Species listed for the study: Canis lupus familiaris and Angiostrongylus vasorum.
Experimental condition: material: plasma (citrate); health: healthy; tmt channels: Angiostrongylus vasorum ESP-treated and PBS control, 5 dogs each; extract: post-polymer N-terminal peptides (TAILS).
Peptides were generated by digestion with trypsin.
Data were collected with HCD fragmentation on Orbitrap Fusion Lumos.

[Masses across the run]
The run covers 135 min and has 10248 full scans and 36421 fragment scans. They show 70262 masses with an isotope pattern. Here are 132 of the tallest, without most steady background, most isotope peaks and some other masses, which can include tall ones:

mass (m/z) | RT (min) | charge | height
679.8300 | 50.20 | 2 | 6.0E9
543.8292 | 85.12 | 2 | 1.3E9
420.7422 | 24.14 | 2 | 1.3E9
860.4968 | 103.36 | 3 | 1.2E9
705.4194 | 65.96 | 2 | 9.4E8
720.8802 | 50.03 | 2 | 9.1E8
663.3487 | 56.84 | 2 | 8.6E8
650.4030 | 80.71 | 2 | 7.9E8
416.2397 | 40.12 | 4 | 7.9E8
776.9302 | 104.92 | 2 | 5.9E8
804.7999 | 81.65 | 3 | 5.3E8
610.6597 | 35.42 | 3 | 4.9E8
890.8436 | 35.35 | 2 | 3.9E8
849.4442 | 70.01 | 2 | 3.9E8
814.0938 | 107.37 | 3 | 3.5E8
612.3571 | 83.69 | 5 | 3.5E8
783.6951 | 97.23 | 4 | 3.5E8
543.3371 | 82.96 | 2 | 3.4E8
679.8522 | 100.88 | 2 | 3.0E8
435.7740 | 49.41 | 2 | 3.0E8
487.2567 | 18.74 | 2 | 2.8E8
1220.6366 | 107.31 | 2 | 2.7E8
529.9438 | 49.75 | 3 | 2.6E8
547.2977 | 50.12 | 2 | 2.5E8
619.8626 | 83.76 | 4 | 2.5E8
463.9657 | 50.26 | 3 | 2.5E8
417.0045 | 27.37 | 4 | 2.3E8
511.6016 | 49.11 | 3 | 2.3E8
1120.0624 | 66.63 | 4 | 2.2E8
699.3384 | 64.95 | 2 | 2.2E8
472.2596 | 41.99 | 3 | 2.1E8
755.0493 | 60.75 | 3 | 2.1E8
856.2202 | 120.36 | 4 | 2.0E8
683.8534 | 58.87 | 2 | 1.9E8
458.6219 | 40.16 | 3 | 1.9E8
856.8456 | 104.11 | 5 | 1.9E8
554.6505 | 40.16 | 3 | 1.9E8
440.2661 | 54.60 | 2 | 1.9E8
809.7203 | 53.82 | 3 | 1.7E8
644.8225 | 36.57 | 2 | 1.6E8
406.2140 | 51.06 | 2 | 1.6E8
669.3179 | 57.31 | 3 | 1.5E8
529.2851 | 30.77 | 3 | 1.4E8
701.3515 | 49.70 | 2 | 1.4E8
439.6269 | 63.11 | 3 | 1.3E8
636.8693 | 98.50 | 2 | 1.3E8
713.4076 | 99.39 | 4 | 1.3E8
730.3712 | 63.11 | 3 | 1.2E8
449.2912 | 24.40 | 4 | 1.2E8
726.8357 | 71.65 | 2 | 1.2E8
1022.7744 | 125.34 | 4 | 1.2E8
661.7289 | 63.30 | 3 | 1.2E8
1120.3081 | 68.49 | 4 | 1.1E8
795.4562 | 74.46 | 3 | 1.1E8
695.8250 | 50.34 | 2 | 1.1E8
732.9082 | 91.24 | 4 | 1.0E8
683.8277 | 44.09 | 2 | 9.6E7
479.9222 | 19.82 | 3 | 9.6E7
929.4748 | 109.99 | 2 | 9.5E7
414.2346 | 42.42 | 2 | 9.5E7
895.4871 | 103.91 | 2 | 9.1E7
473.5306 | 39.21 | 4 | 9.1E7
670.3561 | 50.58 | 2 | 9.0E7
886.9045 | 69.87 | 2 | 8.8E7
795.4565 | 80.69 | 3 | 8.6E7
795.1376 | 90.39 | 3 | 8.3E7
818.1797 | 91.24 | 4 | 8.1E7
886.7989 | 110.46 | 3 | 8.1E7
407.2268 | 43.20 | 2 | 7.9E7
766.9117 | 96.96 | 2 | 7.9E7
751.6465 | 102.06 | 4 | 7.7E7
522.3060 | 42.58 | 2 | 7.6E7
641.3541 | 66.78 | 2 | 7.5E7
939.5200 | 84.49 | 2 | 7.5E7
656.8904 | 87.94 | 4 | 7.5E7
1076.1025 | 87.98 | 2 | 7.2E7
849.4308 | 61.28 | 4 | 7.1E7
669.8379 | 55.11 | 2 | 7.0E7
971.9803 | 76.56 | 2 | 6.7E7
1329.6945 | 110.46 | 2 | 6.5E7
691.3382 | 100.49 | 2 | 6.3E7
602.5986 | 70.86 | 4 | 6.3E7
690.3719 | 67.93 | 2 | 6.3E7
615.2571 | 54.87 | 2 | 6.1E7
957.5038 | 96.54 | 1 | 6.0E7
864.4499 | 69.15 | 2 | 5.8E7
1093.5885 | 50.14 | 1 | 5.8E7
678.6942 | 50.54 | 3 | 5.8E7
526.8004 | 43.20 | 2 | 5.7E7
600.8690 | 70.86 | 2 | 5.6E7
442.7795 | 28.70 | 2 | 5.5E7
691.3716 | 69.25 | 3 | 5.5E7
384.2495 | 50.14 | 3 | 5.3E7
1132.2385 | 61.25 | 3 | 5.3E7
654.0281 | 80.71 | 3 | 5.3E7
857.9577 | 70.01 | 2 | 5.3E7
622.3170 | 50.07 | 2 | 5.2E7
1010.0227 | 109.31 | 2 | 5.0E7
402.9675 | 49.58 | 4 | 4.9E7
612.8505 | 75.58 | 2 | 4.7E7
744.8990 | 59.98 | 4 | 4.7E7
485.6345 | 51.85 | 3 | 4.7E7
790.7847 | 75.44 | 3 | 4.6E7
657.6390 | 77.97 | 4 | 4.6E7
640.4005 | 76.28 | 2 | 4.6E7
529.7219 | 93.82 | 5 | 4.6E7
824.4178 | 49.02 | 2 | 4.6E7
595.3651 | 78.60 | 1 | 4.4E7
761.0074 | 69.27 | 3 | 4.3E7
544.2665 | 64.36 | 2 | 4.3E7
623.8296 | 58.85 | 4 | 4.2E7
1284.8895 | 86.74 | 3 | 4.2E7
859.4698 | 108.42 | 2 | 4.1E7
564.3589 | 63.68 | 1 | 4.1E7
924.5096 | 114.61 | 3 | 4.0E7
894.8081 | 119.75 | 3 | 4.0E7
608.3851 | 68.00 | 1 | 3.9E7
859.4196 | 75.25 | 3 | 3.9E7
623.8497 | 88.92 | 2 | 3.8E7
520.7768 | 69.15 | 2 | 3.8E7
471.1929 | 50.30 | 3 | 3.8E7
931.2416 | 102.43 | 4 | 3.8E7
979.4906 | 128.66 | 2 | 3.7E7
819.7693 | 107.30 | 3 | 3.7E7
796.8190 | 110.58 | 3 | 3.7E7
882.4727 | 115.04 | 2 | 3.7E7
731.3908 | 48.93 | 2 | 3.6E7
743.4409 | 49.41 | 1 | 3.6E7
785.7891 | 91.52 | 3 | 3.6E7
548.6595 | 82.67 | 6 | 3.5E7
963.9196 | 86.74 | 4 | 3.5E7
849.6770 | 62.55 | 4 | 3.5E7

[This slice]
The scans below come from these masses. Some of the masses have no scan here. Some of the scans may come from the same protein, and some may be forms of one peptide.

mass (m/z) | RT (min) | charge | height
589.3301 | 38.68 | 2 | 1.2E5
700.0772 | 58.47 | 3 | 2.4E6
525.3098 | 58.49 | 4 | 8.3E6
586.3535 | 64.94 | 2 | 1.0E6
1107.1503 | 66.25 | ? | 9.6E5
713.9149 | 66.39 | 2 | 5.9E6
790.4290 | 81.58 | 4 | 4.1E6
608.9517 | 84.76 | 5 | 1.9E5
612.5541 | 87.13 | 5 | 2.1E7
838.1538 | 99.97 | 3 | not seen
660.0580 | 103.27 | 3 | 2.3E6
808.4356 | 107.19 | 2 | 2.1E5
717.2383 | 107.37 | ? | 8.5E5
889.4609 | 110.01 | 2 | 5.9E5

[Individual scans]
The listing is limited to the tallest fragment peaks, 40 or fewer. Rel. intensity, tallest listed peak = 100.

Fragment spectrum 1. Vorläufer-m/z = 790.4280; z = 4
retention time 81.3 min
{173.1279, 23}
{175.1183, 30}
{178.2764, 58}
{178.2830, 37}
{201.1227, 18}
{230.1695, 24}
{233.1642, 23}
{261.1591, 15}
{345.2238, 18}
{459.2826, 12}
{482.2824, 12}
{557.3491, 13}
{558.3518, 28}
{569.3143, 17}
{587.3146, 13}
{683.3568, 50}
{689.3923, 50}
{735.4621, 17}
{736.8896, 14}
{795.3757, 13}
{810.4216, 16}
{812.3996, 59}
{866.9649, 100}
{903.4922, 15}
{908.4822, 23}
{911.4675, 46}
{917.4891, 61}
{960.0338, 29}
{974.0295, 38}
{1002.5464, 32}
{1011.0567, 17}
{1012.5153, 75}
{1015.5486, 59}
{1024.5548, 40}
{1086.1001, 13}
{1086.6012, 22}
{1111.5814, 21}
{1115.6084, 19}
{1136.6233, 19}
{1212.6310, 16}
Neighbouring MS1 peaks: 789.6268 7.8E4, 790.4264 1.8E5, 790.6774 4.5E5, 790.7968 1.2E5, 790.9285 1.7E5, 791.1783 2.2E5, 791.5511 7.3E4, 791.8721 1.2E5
Leading candidate: IFALDQK(+229.16)MRPSTDTLTVTVENSHGLR
P(correct): 99%
Other contenders: none
From: C4a anaphylatoxin (LOC481722, A0A8P0PB17, Canis lupus)
Ion assignments:
y1	175.1183
y3	345.2238
y4	482.2824
y5	569.3143
y6	683.3568
y7	812.3996
y8	911.4675
y9	1012.5153
y10	1111.5814
y11	1212.6310
b2	261.1591
b13^2+	866.9649
b14^2+	917.4891
b15^2+	974.0295
b16^2+	1024.5548
y7-17	795.3757
b14-18^2+	908.4822
b16-18^2+	1015.5486
b18-18^2+	1115.6084
a2	233.1642
TV-28 internal	173.1279
TV internal	201.1227
cleaved tag	230.1695

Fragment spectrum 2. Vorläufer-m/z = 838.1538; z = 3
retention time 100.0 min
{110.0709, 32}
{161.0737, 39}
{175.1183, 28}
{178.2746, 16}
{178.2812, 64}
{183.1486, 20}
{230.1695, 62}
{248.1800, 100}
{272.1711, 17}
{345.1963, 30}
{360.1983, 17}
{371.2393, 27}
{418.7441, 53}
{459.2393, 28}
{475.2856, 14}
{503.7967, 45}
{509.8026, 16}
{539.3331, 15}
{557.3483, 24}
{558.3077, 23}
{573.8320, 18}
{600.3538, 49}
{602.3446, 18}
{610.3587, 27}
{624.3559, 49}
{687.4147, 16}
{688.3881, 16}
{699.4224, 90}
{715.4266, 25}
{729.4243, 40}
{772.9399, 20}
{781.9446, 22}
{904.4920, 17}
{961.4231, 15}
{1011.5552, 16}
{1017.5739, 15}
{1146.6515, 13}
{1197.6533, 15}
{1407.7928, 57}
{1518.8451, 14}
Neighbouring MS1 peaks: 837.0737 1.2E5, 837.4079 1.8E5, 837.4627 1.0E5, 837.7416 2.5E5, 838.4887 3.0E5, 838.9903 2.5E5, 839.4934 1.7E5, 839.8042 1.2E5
Leading candidate: (+229.16)-SPSVVHLGVPLSVGVQLQDVPR
P(correct): 99%
Other contenders: none
From: C4a anaphylatoxin (LOC481722, A0A8P0PB17, Canis lupus)
Ion assignments:
y1	175.1183
y2	272.1711
y3	371.2393
y9	1011.5552
y11	1197.6533
y13	1407.7928
b4	600.3538
b5	699.4224
b6^2+	418.7441
b7^2+	475.2856
b8^2+	503.7967
Imm-H	110.0709
cleaved tag	230.1695

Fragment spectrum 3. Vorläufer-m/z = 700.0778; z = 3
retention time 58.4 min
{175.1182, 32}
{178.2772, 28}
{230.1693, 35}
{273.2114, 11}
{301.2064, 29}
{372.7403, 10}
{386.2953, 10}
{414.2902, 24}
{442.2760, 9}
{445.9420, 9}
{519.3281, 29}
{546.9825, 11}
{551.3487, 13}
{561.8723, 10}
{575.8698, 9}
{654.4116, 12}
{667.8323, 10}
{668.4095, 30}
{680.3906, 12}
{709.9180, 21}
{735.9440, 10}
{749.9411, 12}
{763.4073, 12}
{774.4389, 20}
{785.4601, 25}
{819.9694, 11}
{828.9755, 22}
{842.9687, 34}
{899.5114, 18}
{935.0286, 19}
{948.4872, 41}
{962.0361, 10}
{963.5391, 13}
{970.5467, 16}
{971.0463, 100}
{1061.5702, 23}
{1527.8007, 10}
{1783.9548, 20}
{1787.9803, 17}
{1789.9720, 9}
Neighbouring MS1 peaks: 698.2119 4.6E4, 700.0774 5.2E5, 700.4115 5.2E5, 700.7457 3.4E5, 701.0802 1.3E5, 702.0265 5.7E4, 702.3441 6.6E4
Leading candidate: (+229.16)-AIHEK(+229.16)LGQYASPVAR
P(correct): 99%
Other contenders: none
From: C4a anaphylatoxin (LOC481722, A0A8P0PB17, Canis lupus)
Ion assignments:
y1	175.1182
y4	442.2760
y7	763.4073
y9	948.4872
y10	1061.5702
y11^2+	709.9180
y12^2+	774.4389
y13^2+	842.9687
y14^2+	899.5114
b1	301.2064
b2	414.2902
b3	551.3487
b4	680.3906
b5^2+	519.3281
b6^2+	575.8698
b8^2+	668.4095
b9^2+	749.9411
b10^2+	785.4601
b11^2+	828.9755
b11-18^2+	819.9694
a1	273.2114
a2	386.2953
cleaved tag	230.1693

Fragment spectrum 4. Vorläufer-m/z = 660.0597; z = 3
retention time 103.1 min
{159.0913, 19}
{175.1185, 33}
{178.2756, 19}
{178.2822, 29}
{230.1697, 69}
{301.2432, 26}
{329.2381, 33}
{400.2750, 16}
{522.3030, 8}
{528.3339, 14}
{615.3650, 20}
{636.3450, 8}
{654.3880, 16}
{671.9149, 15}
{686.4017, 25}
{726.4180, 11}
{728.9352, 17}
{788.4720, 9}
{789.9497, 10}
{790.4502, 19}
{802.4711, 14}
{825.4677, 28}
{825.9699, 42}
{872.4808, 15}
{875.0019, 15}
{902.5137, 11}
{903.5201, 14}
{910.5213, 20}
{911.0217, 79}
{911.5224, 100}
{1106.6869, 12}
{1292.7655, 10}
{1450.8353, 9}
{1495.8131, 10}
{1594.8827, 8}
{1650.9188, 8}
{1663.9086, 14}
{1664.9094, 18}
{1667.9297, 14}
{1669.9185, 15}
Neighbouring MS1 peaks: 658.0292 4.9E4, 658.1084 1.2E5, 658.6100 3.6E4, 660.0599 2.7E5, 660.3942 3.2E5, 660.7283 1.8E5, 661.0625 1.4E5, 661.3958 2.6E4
Leading candidate: (+229.16)-VAQSAWLK(+229.16)NFLSR
P(correct): 99%
Other contenders: none
From: C4a anaphylatoxin (LOC481722, A0A8P0PB17, Canis lupus)
Ion assignments:
y1	175.1185
y4	522.3030
y5	636.3450
y7	1106.6869
y8	1292.7655
y10	1450.8353
y11^2+	789.9497
y12^2+	825.4677
b1	329.2381
b2	400.2750
b3	528.3339
b4	615.3650
b5	686.4017
b6	872.4808
b8^2+	671.9149
b9^2+	728.9352
b10^2+	802.4711
a1	301.2432
precursor-17^3+	654.3880
Imm-W	159.0913
cleaved tag	230.1697
y11^2+ 13C	790.4502
y12^2+ 13C	825.9699

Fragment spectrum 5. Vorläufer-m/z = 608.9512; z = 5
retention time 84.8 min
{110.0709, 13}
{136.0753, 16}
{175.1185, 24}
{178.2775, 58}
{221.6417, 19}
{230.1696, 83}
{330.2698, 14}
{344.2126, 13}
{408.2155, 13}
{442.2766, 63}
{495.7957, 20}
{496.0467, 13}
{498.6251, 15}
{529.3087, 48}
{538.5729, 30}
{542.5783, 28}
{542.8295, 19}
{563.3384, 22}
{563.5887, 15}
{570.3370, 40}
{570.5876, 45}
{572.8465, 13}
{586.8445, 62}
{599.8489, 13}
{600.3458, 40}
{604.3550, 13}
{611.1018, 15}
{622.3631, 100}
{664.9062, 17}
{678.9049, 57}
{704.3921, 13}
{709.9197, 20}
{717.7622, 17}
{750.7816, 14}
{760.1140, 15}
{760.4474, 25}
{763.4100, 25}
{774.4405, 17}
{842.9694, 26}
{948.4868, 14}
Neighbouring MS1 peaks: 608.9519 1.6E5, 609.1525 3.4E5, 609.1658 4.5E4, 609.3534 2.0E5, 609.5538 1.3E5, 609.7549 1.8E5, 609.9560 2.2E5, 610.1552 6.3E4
Against scan 3, the neutral mass is about 942.51 Da heavier. Recurring here: scan 3's y1, y4, y7, y9, y11^2+, y12^2+ and y13^2+.
Leading candidate: (+229.16)-NVNFQ(-17.03)K(+229.16)AIHEK(+229.16)LGQYASPVAR
P(correct): 70%
Other contenders: none
From: C4a anaphylatoxin (LOC481722, A0A8P0PB17, Canis lupus), if the peptide is right
Ion assignments:
y1	175.1185
y4	442.2766
y4^2+	221.6417
y5	529.3087
y6	600.3458
y7	763.4100
y9	948.4868
y11^2+	709.9197
y12^2+	774.4405
y13^2+	842.9694
b1	344.2126
b4	704.3921
b6^2+	586.8445
b7^2+	622.3631
b8^2+	678.9049
b9^3+	498.6251
b14^3+	760.1140
Imm-H	110.0709
Imm-Y	136.0753
cleaved tag	230.1696
b14^3+ 13C	760.4474

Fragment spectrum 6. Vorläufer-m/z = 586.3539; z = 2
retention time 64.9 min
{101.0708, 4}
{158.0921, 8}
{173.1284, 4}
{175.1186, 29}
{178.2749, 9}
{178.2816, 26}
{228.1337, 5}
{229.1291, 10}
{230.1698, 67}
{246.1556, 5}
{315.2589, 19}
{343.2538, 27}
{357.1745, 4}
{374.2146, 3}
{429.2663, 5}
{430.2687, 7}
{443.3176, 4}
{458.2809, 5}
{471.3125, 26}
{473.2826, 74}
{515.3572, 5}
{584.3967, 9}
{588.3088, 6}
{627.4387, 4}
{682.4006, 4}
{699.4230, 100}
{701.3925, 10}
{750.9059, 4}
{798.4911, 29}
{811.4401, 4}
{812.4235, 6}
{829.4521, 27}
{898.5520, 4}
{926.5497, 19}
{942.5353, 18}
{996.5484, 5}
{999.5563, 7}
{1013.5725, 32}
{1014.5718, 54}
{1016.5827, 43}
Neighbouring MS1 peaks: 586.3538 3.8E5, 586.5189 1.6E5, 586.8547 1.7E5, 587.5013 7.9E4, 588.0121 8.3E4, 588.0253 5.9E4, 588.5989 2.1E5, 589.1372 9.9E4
Leading candidate: (+229.16)-IQLDVQAR
P(correct): 99%
Other contenders: none
From: C4a anaphylatoxin (LOC481722, A0A8P0PB17, Canis lupus)
Ion assignments:
y1	175.1186
y2	246.1556
y3	374.2146
y4	473.2826
y5	588.3088
y6	701.3925
y7	829.4521
b1	343.2538
b2	471.3125
b3	584.3967
b4	699.4230
b5	798.4911
b6	926.5497
y1-17	158.0921
y2-17	229.1291
y7-18	811.4401
y7-17	812.4235
b4-17	682.4006
a1	315.2589
a2	443.3176
a6	898.5520
VQ internal	228.1337
QLD internal	357.1745
Imm-Q	101.0708
cleaved tag	230.1698

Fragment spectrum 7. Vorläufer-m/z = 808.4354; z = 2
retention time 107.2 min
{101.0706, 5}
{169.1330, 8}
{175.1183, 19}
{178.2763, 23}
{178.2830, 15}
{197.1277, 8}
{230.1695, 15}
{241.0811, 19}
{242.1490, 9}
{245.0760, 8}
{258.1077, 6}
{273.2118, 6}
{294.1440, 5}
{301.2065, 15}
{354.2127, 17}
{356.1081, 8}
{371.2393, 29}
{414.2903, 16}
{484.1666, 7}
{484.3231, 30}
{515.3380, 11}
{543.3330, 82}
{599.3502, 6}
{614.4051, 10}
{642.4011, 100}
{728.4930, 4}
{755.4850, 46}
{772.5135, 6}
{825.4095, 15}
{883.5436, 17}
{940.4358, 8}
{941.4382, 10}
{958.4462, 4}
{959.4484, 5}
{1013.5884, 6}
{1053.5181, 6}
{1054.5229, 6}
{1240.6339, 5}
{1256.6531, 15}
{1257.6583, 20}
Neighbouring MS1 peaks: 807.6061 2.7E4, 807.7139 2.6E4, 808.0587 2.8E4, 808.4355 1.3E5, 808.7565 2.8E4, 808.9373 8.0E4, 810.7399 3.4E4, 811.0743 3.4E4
Leading candidate: (+229.16)-ALEVLQEEDLID
P(correct): 99%
Other contenders: none
From: C4a anaphylatoxin (LOC481722, A0A8P0PB17, Canis lupus)
Ion assignments:
b1	301.2065
b2	414.2903
b3	543.3330
b4	642.4011
b5	755.4850
b6	883.5436
b9	1256.6531
a1	273.2118
a3	515.3380
a4	614.4051
LQ internal	242.1490
ED internal	245.0760
QE internal	258.1077
Imm-Q	101.0706
cleaved tag	230.1695
b9 13C	1257.6583

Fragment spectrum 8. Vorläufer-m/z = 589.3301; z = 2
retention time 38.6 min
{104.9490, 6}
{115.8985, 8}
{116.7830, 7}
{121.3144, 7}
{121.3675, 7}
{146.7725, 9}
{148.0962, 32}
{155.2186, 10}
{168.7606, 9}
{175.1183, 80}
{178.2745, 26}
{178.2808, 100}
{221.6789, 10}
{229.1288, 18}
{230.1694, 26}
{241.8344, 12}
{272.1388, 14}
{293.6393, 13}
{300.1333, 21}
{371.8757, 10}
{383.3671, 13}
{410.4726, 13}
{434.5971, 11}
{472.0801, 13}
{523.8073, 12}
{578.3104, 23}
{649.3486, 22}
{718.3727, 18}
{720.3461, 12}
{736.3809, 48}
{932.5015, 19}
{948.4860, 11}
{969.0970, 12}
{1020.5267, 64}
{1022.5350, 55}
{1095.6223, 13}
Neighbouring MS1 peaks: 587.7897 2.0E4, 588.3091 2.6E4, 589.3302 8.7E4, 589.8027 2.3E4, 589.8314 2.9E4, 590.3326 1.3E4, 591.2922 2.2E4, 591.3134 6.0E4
Leading candidate: (+229.16)-GQYASPVAR
P(correct): 99%
Other contenders: none
From: C4a anaphylatoxin (LOC481722, A0A8P0PB17, Canis lupus)
Ion assignments:
y1	175.1183
b3	578.3104
b4	649.3486
b5	736.3809
b7	932.5015
y2-17	229.1288
b5-18	718.3727
cleaved tag	230.1694

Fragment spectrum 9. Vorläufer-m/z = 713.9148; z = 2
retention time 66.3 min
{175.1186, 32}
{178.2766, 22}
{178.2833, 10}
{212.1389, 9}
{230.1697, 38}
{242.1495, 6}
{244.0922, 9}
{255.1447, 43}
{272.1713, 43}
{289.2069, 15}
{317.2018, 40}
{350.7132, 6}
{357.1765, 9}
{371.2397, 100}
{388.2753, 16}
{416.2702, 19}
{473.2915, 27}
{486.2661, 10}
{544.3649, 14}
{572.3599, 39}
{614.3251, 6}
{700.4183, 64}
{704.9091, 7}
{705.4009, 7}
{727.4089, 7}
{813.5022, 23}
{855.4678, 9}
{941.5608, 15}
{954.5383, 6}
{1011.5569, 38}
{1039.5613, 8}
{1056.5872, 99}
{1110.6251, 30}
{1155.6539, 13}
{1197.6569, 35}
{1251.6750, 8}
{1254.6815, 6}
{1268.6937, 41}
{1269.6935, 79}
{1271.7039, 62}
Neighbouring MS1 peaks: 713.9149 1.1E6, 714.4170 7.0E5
Against scan 2, this peptide measures about 1085.62 Da lighter. Shared peaks include scan 2's y1, y2, y3 and y9.
Leading candidate: (+229.16)-SVGVQLQDVPR
P(correct): 99%
Other contenders: none
From: C4a anaphylatoxin (LOC481722, A0A8P0PB17, Canis lupus)
Ion assignments:
y1	175.1186
y2	272.1713
y3	371.2397
y4	486.2661
y5	614.3251
y6	727.4089
y7	855.4678
y8	954.5383
y9	1011.5569
y10	1110.6251
b1	317.2018
b2	416.2702
b3	473.2915
b4	572.3599
b5	700.4183
b6	813.5022
b7	941.5608
b8	1056.5872
b9	1155.6539
y2-17	255.1447
b8-17	1039.5613
a1	289.2069
a2	388.2753
a4	544.3649
precursor-18^2+	704.9091
precursor-17^2+	705.4009
QL internal	242.1495
QD internal	244.0922
LQD internal	357.1765
cleaved tag	230.1697

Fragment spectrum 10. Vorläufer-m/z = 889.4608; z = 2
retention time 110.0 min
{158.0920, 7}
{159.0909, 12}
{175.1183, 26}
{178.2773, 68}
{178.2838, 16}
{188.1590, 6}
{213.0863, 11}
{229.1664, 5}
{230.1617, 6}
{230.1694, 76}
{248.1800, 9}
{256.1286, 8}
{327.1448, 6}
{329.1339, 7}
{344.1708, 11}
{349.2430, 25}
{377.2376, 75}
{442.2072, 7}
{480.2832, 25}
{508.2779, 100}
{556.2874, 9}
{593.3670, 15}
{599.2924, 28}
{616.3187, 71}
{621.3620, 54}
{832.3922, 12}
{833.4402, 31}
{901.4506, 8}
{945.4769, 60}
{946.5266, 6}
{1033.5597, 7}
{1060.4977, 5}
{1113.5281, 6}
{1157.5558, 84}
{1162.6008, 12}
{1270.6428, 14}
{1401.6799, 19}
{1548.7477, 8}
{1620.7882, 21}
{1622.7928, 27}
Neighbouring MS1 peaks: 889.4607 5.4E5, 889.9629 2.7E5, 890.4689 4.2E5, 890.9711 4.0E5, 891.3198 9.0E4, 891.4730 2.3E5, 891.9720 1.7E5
Leading candidate: (+229.16)-FMIPDISEPGTWR
P(correct): 99%
Other contenders: none
From: C4a anaphylatoxin (LOC481722, A0A8P0PB17, Canis lupus)
Ion assignments:
y1	175.1183
y5	616.3187
y7	832.3922
y8	945.4769
y9	1060.4977
y10	1157.5558
y11	1270.6428
y12	1401.6799
b1	377.2376
b2	508.2779
b3	621.3620
b5	833.4402
b6	946.5266
b7	1033.5597
b8	1162.6008
y1-17	158.0920
y2-17	344.1708
y5-17	599.2924
a1	349.2430
a2	480.2832
a3	593.3670
PD internal	213.0863
PGT internal	256.1286
PGTW internal	442.2072
Imm-W	159.0909
cleaved tag	230.1694

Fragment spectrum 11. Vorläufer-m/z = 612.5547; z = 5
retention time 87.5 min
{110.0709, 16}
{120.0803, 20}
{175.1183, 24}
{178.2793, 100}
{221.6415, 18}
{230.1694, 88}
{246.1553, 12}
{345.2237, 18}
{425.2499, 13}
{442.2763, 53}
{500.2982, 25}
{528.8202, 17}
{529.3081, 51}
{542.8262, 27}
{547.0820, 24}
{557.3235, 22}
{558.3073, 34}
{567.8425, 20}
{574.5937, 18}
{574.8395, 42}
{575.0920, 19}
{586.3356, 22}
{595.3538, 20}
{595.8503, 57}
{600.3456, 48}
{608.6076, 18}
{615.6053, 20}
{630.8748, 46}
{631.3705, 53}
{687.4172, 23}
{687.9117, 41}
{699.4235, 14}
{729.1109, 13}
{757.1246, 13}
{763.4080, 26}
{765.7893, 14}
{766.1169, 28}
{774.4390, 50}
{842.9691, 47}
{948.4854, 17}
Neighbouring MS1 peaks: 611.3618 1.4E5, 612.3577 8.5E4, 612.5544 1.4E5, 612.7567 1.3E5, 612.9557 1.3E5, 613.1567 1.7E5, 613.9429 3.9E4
Relative to scan 3, the neutral mass is about 960.53 Da heavier. Shared peaks include scan 3's y1, y4, y7, y9, y12^2+ and y13^2+.
Leading candidate: (+229.16)-NVN(+0.98)FQK(+229.16)AIHEK(+229.16)LGQYASPVAR
P(correct): 55%
Other contenders: (+229.16)-N(+0.98)VNFQK(+229.16)AIHEK(+229.16)LGQYASPVAR (25%); (+229.16)-NVNFQ(+0.98)K(+229.16)AIHEK(+229.16)LGQYASPVAR (15%)
From: C4a anaphylatoxin (LOC481722, A0A8P0PB17, Canis lupus)
Ion assignments (first sequence):
y1	175.1183
y2	246.1553
y3	345.2237
y4	442.2763
y4^2+	221.6415
y5	529.3081
y6	600.3456
y7	763.4080
y9	948.4854
y12^2+	774.4390
y13^2+	842.9691
b3	558.3073
b6^2+	595.8503
b7^2+	631.3705
b8^2+	687.9117
b14^3+	766.1169
y4-17	425.2499
Imm-H	110.0709
Imm-F	120.0803
cleaved tag	230.1694

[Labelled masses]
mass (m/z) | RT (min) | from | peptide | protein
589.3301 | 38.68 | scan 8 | (+229.16)-GQYASPVAR | C4a anaphylatoxin (A0A8P0PB17)
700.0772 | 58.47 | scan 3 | (+229.16)-AIHEK(+229.16)LGQYASPVAR | C4a anaphylatoxin (A0A8P0PB17)
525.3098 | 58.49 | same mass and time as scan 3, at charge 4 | (+229.16)-AIHEK(+229.16)LGQYASPVAR | C4a anaphylatoxin (A0A8P0PB17)
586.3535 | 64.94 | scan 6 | (+229.16)-IQLDVQAR | C4a anaphylatoxin (A0A8P0PB17)
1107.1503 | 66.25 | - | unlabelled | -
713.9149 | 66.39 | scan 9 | (+229.16)-SVGVQLQDVPR | C4a anaphylatoxin (A0A8P0PB17)
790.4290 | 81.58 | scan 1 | IFALDQK(+229.16)MRPSTDTLTVTVENSHGLR | C4a anaphylatoxin (A0A8P0PB17)
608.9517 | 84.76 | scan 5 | (+229.16)-NVNFQ(-17.03)K(+229.16)AIHEK(+229.16)LGQYASPVAR (uncertain) | C4a anaphylatoxin (A0A8P0PB17), if the peptide is right
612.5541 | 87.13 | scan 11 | (+229.16)-NVN(+0.98)FQK(+229.16)AIHEK(+229.16)LGQYASPVAR (site uncertain) | C4a anaphylatoxin (A0A8P0PB17)
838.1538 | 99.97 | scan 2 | (+229.16)-SPSVVHLGVPLSVGVQLQDVPR | C4a anaphylatoxin (A0A8P0PB17)
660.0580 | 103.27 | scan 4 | (+229.16)-VAQSAWLK(+229.16)NFLSR | C4a anaphylatoxin (A0A8P0PB17)
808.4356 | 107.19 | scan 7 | (+229.16)-ALEVLQEEDLID | C4a anaphylatoxin (A0A8P0PB17)
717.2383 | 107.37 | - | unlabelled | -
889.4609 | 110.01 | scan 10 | (+229.16)-FMIPDISEPGTWR | C4a anaphylatoxin (A0A8P0PB17)

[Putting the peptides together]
- Scans 1, 2, 3, 4, 6, 7, 8, 9, 10 and 11: 10 peptides of C4a anaphylatoxin (LOC481722, A0A8P0PB17, Canis lupus). These scans cover residues 180-201, 264-276, 313-338, 354-366, 414-421, 834-854 and 911-922 of its 1898 residues. Scan 5 may belong here too.